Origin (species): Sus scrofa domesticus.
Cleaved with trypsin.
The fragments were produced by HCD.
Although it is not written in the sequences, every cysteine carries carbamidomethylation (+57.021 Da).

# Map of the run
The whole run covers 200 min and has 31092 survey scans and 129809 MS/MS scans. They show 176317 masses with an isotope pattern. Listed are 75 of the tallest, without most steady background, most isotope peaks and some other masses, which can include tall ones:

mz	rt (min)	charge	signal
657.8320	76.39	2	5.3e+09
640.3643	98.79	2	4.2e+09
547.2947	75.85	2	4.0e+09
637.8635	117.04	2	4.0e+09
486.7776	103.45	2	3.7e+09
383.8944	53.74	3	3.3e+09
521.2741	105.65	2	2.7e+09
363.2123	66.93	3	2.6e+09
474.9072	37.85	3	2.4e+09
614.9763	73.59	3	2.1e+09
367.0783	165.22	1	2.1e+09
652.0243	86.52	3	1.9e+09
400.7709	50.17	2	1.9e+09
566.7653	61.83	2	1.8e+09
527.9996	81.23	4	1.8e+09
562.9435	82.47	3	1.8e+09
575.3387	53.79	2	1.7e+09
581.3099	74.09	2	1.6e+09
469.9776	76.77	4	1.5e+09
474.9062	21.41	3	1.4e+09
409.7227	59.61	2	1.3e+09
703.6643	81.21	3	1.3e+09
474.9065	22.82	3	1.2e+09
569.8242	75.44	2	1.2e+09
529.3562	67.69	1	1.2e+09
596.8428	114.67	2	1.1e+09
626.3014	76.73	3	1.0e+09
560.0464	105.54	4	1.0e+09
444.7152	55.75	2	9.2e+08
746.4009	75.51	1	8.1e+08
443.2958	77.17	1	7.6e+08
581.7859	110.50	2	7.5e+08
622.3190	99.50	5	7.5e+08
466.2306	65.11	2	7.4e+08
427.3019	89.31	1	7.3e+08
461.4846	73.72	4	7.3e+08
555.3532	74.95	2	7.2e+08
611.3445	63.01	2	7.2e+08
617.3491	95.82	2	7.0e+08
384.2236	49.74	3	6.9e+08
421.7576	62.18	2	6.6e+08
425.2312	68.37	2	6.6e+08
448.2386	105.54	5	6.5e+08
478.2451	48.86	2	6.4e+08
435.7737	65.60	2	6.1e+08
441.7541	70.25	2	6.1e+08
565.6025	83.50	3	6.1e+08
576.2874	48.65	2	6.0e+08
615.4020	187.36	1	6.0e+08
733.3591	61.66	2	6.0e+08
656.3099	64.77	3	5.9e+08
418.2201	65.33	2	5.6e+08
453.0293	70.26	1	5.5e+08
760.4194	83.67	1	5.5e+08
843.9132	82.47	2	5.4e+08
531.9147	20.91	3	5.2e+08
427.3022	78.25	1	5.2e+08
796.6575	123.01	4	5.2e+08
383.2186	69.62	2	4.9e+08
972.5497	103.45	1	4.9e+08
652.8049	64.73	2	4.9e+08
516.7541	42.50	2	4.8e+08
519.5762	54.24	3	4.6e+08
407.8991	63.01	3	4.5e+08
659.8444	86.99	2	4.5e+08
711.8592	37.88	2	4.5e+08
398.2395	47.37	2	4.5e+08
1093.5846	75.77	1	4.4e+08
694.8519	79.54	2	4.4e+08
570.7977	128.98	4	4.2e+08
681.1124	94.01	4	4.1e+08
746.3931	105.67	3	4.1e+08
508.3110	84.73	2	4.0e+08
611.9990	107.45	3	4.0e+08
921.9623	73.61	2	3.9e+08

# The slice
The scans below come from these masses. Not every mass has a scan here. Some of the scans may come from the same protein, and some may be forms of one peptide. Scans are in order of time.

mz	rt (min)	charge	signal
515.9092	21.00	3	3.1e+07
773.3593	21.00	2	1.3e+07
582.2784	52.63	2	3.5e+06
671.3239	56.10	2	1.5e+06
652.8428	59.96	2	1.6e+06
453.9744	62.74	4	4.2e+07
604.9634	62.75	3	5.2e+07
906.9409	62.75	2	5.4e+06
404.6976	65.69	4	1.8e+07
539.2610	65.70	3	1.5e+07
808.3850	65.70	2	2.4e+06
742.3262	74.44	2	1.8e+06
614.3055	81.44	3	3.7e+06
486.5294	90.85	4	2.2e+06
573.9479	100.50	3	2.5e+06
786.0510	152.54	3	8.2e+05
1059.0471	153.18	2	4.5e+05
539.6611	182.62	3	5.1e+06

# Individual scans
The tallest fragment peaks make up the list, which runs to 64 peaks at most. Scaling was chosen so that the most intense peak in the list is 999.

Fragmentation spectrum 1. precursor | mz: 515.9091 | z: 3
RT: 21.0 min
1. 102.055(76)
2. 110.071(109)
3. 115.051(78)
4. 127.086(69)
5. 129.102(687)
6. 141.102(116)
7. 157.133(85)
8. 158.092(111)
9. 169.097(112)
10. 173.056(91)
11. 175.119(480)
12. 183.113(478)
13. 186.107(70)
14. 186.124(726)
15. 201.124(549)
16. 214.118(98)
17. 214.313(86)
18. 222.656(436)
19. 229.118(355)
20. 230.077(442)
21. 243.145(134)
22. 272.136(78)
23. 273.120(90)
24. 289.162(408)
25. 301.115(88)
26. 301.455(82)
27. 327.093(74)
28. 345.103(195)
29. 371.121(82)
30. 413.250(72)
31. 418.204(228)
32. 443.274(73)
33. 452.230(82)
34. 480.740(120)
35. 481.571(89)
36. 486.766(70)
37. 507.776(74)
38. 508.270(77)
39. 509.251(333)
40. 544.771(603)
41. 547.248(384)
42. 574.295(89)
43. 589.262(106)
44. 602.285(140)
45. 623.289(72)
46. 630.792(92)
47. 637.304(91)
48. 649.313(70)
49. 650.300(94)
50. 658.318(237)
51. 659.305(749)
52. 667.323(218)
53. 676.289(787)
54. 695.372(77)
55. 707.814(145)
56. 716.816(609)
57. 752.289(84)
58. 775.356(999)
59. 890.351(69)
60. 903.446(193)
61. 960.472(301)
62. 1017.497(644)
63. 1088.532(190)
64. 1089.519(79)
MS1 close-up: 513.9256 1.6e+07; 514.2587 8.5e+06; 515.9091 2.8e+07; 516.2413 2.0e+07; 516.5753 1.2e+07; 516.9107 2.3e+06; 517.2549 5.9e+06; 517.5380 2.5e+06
Leading candidate: LDGGDAGGKVEEENR, 0.99
Source protein: B-cell receptor-associated protein (A0A480VNC1)
Fragment ions: 102.055 is immonium E | 115.051 is internal GG | 158.092 is y1-17 | 173.056 is internal DG | 175.119 is y1 | 186.124 is internal GK | 201.124 is a2 | 229.118 is b2 | 230.077 is internal DGG | 243.145 is internal GGK | 272.136 is y2-17 | 289.162 is y2 | 301.115 is internal GGDA | 345.103 is internal DGGD | 418.204 is y3 | 452.230 is y7^2+ | 480.740 is y8^2+ | 509.251 is y9^2+ | 544.771 is y10^2+ | 547.248 is y4 | 602.285 is y11^2+ | 630.792 is y12^2+ | 650.300 is y13-18^2+ | 659.305 is y13^2+ | 676.289 is y5 | 707.814 is y14-18^2+ | 716.816 is y14^2+ | 775.356 is y6 | 903.446 is y7 | 960.472 is y8 | 1017.497 is y9 | 1088.532 is y10

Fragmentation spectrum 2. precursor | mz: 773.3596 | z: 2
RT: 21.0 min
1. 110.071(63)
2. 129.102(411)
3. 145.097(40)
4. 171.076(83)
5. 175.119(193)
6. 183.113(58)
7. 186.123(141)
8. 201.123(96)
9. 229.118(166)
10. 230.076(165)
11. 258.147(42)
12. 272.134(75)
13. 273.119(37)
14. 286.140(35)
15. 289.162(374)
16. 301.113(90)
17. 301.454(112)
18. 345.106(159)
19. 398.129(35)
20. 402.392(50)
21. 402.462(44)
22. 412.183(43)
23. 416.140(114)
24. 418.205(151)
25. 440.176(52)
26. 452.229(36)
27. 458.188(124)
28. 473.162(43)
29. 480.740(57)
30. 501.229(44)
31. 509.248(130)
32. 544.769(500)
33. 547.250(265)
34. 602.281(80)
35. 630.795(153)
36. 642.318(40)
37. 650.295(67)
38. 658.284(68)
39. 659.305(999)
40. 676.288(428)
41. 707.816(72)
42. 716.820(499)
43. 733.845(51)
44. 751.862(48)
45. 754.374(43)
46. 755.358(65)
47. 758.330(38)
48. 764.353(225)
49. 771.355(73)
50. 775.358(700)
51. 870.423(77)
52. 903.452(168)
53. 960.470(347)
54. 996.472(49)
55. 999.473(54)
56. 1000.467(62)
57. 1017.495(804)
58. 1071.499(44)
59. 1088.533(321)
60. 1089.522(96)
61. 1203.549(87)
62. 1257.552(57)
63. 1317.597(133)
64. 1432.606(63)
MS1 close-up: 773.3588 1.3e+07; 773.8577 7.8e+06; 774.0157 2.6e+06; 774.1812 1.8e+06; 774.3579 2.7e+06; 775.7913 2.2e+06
The same neutral mass as scan 1, at another charge and at about the same time. The peaks in common include scan 1's y9, y9^2+, y10, y10^2+, y11^2+, y12^2+, y13^2+ and y14^2+.
Leading candidate: LDGGDAGGKVEEENR, 0.99
Source protein: B-cell receptor-associated protein (A0A480VNC1)
Fragment ions: 175.119 is y1 | 186.123 is internal GK | 201.123 is a2 | 229.118 is b2 | 230.076 is internal DGG | 258.147 is a3 | 272.134 is y2-17 | 286.140 is b3 | 289.162 is y2 | 301.113 is internal GGDA | 345.106 is internal DGGD | 418.205 is y3 | 440.176 is b5-18 | 452.229 is y7^2+ | 458.188 is b5 | 480.740 is y8^2+ | 509.248 is y9^2+ | 544.769 is y10^2+ | 547.250 is y4 | 602.281 is y11^2+ | 630.795 is y12^2+ | 650.295 is y13-18^2+ | 658.284 is y5-18 | 659.305 is y13^2+ | 676.288 is y5 | 707.816 is y14-18^2+ | 716.820 is y14^2+ | 758.330 is y6-17 | 764.353 is parent-18^2+ | 771.355 is b9 | 775.358 is y6 | 870.423 is b10 | 903.452 is y7 | 960.470 is y8 | 999.473 is b11 | 1000.467 is y9-17 | 1017.495 is y9 | 1071.499 is y10-17 | 1088.533 is y10 | 1203.549 is y11 | 1257.552 is b13 | 1317.597 is y13

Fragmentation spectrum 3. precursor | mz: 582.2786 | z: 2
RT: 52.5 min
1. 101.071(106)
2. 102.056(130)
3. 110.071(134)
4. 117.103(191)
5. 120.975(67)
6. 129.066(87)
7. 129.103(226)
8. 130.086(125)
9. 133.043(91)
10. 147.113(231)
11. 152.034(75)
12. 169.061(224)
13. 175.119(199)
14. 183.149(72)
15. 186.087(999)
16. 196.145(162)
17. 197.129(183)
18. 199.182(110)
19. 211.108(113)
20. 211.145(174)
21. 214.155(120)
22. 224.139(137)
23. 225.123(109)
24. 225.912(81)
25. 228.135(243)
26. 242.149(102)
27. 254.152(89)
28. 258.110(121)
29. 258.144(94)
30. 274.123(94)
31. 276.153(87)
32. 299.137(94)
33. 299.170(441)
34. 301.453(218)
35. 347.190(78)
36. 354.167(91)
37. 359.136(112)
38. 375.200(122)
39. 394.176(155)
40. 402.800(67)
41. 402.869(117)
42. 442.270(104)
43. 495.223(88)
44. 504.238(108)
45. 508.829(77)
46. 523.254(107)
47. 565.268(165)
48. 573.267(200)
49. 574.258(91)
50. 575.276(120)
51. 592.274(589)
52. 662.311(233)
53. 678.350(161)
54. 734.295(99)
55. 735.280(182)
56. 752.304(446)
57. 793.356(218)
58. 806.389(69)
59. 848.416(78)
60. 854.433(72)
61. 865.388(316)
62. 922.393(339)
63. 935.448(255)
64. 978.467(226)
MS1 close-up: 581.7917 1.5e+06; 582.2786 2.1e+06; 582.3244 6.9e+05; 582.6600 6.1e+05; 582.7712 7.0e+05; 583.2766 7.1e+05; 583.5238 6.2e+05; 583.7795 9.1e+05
Leading candidate: GQLLCPTCSK, 0.99
Source protein: LIM and cysteine-rich domains protein 1 (LMCD1, Q5PXT2)
Fragment ions: 101.071 is immonium Q | 129.103 is y1-18 | 130.086 is y1-17 | 133.043 is immonium C(cam) | 147.113 is y1 | 169.061 is b2-17 | 186.087 is b2 | 274.123 is internal LC | 299.170 is b3 | 359.136 is internal CPT | 394.176 is y3 | 495.223 is y4 | 573.267 is parent-18^2+ | 574.258 is y5-18 | 592.274 is y5 | 734.295 is y6-18 | 735.280 is y6-17 | 752.304 is y6 | 865.388 is y7 | 978.467 is y8
Looks chimeric with: QLEMSAEAER (2+, m/z 582.27): 175.119 is y1 | 242.149 is b2 | 375.200 is y3 | 504.238 is y4 | 575.276 is y5 | 662.311 is y6 | 922.393 is y8

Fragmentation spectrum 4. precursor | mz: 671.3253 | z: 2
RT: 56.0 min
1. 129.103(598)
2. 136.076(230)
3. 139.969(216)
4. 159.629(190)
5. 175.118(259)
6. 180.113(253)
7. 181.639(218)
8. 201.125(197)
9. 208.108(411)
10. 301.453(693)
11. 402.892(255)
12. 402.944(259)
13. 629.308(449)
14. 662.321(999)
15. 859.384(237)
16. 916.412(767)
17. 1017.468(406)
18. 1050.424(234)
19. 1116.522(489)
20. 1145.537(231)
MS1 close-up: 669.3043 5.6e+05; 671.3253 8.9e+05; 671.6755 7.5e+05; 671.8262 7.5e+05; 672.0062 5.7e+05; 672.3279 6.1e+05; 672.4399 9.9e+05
Leading candidate: QPVTGTEGAYYR, 0.99
Source protein: LIM and cysteine-rich domains protein 1 (LMCD1, Q5PXT2)
Fragment ions: 136.076 is immonium Y | 175.118 is y1 | 201.125 is internal VT | 208.108 is b2-18 | 629.308 is y5 | 662.321 is parent-18^2+ | 859.384 is y7 | 916.412 is y8 | 1017.468 is y9 | 1116.522 is y10

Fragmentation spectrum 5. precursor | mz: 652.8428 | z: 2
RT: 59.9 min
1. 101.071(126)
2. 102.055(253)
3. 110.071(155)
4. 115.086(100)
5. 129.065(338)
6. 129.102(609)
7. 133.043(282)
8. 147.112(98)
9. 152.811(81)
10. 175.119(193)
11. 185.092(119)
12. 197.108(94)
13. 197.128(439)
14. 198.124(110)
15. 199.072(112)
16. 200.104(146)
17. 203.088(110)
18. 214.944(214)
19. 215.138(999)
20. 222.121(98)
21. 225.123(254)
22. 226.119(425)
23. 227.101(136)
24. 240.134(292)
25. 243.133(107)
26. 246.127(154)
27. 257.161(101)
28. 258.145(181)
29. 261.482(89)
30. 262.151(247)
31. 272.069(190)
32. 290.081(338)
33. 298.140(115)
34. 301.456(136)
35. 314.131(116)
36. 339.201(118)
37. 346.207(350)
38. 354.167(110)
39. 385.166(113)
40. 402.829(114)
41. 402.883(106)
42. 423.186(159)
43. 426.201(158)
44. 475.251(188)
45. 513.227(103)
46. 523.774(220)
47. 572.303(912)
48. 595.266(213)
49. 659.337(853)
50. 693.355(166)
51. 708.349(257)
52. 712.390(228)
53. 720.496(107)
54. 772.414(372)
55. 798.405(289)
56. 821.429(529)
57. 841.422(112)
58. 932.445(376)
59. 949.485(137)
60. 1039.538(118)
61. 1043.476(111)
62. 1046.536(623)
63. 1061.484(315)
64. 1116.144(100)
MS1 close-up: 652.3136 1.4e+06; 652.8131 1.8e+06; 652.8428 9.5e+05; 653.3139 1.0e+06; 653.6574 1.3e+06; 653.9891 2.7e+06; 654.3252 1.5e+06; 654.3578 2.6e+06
Leading candidate: EKPQIICYPR picked at isotope +1, 0.99
Source protein: ACOT2 thioesterase (A0A8D0Z4Y6)
Fragment ions: 101.071 is immonium Q | 102.055 is a1 | 133.043 is immonium C(cam) | 175.119 is y1 | 240.134 is b2-18 | 258.145 is b2 | 339.201 is internal PQI | 346.207 is b6-18^2+ | 475.251 is y7^2+ | 523.774 is y8^2+ | 595.266 is y4 | 708.349 is y5 | 821.429 is y6 | 949.485 is y7 | 1046.536 is y8

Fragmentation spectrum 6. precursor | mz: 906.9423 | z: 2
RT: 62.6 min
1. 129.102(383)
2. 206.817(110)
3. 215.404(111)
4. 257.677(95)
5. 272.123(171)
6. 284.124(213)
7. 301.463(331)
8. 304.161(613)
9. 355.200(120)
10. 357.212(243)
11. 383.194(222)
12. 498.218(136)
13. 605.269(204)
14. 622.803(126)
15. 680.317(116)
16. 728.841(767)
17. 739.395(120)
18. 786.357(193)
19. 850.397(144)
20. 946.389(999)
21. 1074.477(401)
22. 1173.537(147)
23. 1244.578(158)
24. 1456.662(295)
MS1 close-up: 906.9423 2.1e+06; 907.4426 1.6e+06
Leading candidate: IKDPDAVKPEDWDER, 0.99
Source protein: Calreticulin (CALR, P28491)
Fragment ions: 284.124 is internal PDA | 304.161 is y2 | 357.212 is b3 | 383.194 is internal PDAV | 605.269 is y4 | 622.803 is y10^2+ | 680.317 is y11^2+ | 728.841 is y12^2+ | 739.395 is b7 | 786.357 is y13^2+ | 850.397 is y14^2+ | 946.389 is y7 | 1074.477 is y8 | 1173.537 is y9 | 1244.578 is y10 | 1456.662 is y12

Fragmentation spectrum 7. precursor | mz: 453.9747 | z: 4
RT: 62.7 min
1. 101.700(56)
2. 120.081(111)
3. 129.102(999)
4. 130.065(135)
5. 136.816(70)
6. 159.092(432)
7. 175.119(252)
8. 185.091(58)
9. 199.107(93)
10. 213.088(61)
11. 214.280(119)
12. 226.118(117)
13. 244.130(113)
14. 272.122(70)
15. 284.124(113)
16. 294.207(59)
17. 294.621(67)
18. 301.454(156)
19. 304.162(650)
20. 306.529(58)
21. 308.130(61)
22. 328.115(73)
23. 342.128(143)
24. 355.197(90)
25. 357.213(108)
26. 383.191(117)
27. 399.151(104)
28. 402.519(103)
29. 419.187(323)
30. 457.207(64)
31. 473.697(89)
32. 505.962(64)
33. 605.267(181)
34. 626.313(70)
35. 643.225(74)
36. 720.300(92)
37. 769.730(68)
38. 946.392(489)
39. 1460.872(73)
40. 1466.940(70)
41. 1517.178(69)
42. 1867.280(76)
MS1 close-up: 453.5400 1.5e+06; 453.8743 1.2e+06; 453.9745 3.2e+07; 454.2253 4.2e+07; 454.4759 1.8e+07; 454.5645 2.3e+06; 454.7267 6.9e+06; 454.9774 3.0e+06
The same neutral mass as scan 6, in a different charge state and at about the same time. Shared peaks include that scan's b3, y2, y4 and y7.
Leading candidate: IKDPDAVKPEDWDER, 0.99
Source protein: Calreticulin (CALR, P28491)
Fragment ions: 159.092 is immonium W | 175.119 is y1 | 185.091 is internal DP-28 | 213.088 is internal DP | 244.130 is internal KD | 284.124 is internal PDA | 294.621 is y4-17^2+ | 304.162 is y2 | 328.115 is internal DPD | 342.128 is internal PED | 355.197 is internal KPE | 357.213 is b3 | 383.191 is internal PDAV | 399.151 is internal DPDA | 419.187 is y3 | 473.697 is y7^2+ | 605.267 is y4 | 720.300 is y5 | 946.392 is y7

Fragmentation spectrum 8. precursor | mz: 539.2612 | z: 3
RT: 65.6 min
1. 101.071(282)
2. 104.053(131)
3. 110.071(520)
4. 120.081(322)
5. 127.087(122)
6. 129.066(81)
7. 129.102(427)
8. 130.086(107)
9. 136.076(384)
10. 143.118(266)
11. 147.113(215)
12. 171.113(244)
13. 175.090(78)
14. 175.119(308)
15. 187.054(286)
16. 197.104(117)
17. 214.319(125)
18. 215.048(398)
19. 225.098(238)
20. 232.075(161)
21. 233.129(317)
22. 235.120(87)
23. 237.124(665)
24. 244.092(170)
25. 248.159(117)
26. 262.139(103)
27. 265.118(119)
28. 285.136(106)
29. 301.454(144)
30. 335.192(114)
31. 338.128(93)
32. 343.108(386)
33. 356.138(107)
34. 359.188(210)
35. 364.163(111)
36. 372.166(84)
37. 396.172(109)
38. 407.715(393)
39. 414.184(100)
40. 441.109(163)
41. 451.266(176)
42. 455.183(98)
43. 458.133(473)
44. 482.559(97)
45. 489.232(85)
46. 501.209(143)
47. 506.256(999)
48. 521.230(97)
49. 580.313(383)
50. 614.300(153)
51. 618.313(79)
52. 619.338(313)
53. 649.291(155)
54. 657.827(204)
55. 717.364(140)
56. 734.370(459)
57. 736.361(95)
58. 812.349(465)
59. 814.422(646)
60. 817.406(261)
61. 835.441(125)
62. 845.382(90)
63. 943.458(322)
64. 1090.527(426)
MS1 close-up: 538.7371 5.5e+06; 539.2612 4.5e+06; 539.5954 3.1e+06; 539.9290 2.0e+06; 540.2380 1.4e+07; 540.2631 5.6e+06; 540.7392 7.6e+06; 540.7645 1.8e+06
Leading candidate: VAMSHFEPHEYIR, 0.99
Source protein: Aconitate hydratase, mitochondrial (ACO2, P16276)
Fragment ions: 104.053 is immonium M | 110.071 is immonium H | 120.081 is immonium F | 136.076 is immonium Y | 143.118 is a2 | 171.113 is b2 | 175.119 is y1 | 338.128 is internal MSH-18 | 356.138 is internal MSH | 359.188 is y5^2+ | 364.163 is internal EPH | 372.166 is internal SHF | 407.715 is y6^2+ | 451.266 is y3 | 482.559 is y11^3+ | 501.209 is internal SHFE | 580.313 is y4 | 614.300 is y9^2+ | 717.364 is y5 | 814.422 is y6 | 943.458 is y7 | 1090.527 is y8

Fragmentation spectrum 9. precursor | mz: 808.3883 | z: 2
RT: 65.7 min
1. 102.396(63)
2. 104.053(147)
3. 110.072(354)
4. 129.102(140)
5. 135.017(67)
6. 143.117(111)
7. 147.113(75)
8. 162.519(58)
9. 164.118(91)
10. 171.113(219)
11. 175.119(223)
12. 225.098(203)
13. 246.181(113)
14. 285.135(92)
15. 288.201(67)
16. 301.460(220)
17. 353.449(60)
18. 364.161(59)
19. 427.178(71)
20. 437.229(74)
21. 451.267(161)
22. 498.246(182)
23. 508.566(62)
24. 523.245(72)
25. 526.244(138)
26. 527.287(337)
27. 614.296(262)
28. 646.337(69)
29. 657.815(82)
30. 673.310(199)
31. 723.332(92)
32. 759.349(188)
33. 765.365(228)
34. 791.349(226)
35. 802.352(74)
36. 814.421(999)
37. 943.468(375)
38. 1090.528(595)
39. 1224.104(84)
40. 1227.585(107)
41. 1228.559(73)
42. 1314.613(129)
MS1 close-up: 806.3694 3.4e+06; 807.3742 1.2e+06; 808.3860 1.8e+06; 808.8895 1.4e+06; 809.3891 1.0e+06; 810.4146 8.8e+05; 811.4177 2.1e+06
The same neutral mass as scan 8, in a different charge state and at about the same time. Shared peaks include scan 8's b2, y1, y3, y6, y7, y8 and y9^2+.
Leading candidate: VAMSHFEPHEYIR, 0.99
Source protein: Aconitate hydratase, mitochondrial (ACO2, P16276)
Fragment ions: 104.053 is immonium M | 110.072 is immonium H | 143.117 is a2 | 171.113 is b2 | 175.119 is y1 | 225.098 is internal SH | 285.135 is internal HF | 288.201 is y2 | 364.161 is internal EPH | 451.267 is y3 | 498.246 is a5 | 526.244 is b5 | 614.296 is y9^2+ | 657.815 is y10^2+ | 673.310 is b6 | 723.332 is y11^2+ | 802.352 is b7 | 814.421 is y6 | 943.468 is y7 | 1090.528 is y8 | 1227.585 is y9 | 1314.613 is y10

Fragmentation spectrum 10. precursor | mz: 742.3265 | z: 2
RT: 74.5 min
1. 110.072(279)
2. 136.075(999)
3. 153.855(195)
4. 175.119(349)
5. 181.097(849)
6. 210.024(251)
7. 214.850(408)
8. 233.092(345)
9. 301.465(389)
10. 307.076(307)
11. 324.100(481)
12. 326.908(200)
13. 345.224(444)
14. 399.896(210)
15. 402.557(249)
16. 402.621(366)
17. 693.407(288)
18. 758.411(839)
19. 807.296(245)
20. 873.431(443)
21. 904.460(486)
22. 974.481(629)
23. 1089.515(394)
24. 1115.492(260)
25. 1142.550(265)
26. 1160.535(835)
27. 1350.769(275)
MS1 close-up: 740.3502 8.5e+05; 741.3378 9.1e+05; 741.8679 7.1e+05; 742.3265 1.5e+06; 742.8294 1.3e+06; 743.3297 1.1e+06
Leading candidate: YCADTDGQLDLGR, 0.99
Source protein: ACOT2 thioesterase (A0A8D0Z4Y6)
Fragment ions: 136.075 is immonium Y | 175.119 is y1 | 324.100 is b2 | 345.224 is y3 | 758.411 is y7 | 873.431 is y8 | 974.481 is y9 | 1089.515 is y10 | 1142.550 is y11-18 | 1160.535 is y11

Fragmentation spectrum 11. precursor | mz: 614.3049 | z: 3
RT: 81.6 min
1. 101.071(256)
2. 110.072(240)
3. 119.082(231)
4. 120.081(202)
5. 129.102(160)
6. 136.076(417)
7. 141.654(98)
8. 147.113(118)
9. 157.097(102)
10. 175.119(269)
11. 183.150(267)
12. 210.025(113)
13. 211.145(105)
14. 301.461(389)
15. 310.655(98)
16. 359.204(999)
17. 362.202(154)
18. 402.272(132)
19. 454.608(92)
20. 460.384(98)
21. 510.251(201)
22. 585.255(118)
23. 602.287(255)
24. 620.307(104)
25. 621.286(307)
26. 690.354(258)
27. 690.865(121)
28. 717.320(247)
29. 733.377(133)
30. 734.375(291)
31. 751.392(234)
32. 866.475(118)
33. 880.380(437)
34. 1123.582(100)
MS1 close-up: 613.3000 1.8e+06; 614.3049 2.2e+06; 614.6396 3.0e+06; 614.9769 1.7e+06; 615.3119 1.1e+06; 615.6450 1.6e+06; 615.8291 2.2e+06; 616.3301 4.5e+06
Leading candidate: QLMHQLPIYDQDPSR, 0.99
Source protein: LIM and cysteine-rich domains protein 1 (LMCD1, Q5PXT2)
Fragment ions: 101.071 is a1 | 110.072 is immonium H | 136.076 is immonium Y | 175.119 is y1 | 183.150 is internal LP-28 | 211.145 is internal LP | 310.655 is b5-18^2+ | 359.204 is y3 | 510.251 is b4 | 585.255 is y5-17 | 602.287 is y5 | 620.307 is b10^2+ | 621.286 is b5-17 | 717.320 is y6 | 733.377 is b6-18 | 734.375 is b6-17 | 751.392 is b6 | 880.380 is y7

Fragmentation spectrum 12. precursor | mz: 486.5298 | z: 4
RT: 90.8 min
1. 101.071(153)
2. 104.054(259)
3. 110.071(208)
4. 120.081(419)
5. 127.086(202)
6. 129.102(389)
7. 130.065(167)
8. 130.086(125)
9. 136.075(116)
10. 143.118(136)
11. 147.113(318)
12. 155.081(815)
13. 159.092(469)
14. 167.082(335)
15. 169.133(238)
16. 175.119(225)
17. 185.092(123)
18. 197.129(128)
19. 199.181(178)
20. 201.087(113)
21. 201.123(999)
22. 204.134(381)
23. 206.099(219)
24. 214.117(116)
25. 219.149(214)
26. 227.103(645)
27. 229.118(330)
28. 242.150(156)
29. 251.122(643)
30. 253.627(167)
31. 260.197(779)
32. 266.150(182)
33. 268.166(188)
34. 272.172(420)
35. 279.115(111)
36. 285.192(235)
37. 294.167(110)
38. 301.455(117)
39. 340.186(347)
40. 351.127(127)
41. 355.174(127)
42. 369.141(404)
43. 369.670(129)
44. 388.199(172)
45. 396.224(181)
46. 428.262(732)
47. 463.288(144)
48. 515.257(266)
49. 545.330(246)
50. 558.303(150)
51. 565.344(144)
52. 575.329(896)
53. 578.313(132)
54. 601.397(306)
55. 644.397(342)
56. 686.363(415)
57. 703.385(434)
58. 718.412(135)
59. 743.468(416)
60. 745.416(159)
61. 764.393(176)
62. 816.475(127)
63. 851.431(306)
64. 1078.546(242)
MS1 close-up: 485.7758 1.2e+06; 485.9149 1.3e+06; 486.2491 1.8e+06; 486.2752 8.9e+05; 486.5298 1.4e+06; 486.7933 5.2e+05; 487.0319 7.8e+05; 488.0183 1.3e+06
Leading candidate: ASLHVLVGRPVIWGGEPR, 0.90
Source protein: ACOT2 thioesterase (A0A8D0Z4Y6)
Fragment ions: 110.071 is immonium H | 159.092 is immonium W | 175.119 is y1 | 272.172 is y2 | 515.257 is y5 | 565.344 is b11^2+ | 718.412 is y13^2+
Looks chimeric with: MFVGGLSWDTSKK (3+, m/z 485.91): 147.113 is y1 | 279.115 is b2 | 463.288 is y4 | 578.313 is y5 | 764.393 is y6 | 851.431 is y7 | 1078.546 is y10

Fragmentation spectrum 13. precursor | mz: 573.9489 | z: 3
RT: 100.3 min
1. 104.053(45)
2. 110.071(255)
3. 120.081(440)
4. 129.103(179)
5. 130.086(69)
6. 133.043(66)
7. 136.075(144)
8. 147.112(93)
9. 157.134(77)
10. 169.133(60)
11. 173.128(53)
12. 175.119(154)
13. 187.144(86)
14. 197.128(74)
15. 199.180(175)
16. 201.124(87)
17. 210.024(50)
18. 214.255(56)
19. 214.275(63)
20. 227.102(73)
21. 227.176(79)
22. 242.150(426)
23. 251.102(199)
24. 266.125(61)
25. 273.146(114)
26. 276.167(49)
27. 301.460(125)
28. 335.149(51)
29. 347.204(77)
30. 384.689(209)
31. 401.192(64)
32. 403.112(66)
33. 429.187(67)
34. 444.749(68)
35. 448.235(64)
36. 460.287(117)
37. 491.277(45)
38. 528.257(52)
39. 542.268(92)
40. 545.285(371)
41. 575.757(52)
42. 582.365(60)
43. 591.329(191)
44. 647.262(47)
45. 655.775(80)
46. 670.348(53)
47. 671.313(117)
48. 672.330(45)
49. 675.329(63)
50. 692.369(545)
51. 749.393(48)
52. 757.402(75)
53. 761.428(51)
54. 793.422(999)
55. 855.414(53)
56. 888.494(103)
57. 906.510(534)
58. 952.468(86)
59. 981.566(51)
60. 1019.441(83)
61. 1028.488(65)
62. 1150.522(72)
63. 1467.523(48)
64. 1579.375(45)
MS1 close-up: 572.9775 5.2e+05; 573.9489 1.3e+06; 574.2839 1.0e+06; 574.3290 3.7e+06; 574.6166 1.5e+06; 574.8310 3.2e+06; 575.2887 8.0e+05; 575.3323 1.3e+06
Leading candidate: AGHYIEPPYFPLCR, 0.99
Source protein: ACOT2 thioesterase (A0A8D0Z4Y6)
Fragment ions: 110.071 is immonium H | 120.081 is immonium F | 133.043 is immonium C(cam) | 136.075 is immonium Y | 175.119 is y1 | 266.125 is b3 | 273.146 is y4^2+ | 335.149 is y2 | 384.689 is b7^2+ | 401.192 is a4 | 429.187 is b4 | 448.235 is y3 | 528.257 is y4-17 | 542.268 is b5 | 545.285 is y4 | 671.313 is b6 | 675.329 is y5-17 | 855.414 is y6 | 952.468 is y7 | 1028.488 is b9
Looks chimeric with: GAILTTMLATR (2+, m/z 574.33): 242.150 is b3 | 276.167 is y2 | 347.204 is y3 | 460.287 is y4 | 591.329 is y5 | 793.422 is y7 | 906.510 is y8

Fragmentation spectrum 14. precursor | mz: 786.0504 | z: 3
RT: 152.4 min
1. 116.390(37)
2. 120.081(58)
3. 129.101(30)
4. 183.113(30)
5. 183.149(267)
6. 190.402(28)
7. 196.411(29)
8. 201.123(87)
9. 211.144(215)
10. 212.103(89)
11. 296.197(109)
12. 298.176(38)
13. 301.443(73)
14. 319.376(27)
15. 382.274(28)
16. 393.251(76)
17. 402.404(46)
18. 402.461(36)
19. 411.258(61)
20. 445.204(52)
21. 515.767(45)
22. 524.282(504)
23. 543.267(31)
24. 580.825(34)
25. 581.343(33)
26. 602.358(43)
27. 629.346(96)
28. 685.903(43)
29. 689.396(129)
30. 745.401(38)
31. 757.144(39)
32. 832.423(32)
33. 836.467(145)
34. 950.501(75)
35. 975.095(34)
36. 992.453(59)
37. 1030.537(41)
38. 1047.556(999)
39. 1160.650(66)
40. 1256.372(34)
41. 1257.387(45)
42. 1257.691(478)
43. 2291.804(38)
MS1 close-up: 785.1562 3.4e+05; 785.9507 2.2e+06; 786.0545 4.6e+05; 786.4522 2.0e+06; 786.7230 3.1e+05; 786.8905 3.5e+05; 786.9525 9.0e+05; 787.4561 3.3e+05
Leading candidate: not identified

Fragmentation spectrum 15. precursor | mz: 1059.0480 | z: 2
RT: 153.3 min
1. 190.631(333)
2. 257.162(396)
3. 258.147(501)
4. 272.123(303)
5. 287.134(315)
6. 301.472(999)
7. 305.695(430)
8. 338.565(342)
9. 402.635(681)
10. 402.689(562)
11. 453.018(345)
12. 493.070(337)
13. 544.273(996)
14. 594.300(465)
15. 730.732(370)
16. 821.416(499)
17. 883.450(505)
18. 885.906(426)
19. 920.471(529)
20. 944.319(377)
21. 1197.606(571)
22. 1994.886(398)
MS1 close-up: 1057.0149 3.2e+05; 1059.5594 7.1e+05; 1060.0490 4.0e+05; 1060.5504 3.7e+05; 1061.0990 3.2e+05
Leading candidate: DGVADILHVLNSPLEGPDQK, 0.90
Source protein: ACOT2 thioesterase (A0A8D0Z4Y6)
Fragment ions: 257.162 is y2-18 | 258.147 is y2-17 | 272.123 is b3 | 544.273 is y5 | 821.416 is b8 | 883.450 is y8 | 920.471 is b9 | 1197.606 is y11

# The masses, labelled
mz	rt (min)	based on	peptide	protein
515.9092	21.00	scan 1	LDGGDAGGKVEEENR	B-cell receptor-associated protein (A0A480VNC1)
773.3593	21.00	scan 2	LDGGDAGGKVEEENR	B-cell receptor-associated protein (A0A480VNC1)
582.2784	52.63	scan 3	GQLLCPTCSK	LMCD1
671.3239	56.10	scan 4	QPVTGTEGAYYR	LMCD1
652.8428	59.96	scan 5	EKPQIICYPR picked at isotope +1	ACOT2 thioesterase (A0A8D0Z4Y6)
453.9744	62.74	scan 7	IKDPDAVKPEDWDER	CALR
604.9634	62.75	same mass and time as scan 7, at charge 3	IKDPDAVKPEDWDER	CALR
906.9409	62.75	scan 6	IKDPDAVKPEDWDER	CALR
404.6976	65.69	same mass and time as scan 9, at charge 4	VAMSHFEPHEYIR	ACO2
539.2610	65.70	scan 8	VAMSHFEPHEYIR	ACO2
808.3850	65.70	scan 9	VAMSHFEPHEYIR	ACO2
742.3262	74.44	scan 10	YCADTDGQLDLGR	ACOT2 thioesterase (A0A8D0Z4Y6)
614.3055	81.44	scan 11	QLMHQLPIYDQDPSR	LMCD1
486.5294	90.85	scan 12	ASLHVLVGRPVIWGGEPR	ACOT2 thioesterase (A0A8D0Z4Y6)
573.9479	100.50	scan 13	AGHYIEPPYFPLCR	ACOT2 thioesterase (A0A8D0Z4Y6)
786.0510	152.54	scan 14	no label	-
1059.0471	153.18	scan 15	DGVADILHVLNSPLEGPDQK	ACOT2 thioesterase (A0A8D0Z4Y6)
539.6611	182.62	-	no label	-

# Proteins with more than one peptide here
- Scans 3, 4 and 11: 3 peptides of LIM and cysteine-rich domains protein 1 (LMCD1, Q5PXT2). These scans cover residues 142-153, 156-170 and 350-359 of its 363 residues.
- Scans 5, 10, 12, 13 and 15: 5 peptides of ACOT2 thioesterase (A0A8D0Z4Y6). These scans cover residues 117-129, 352-371 and 413-454 of its 486 residues.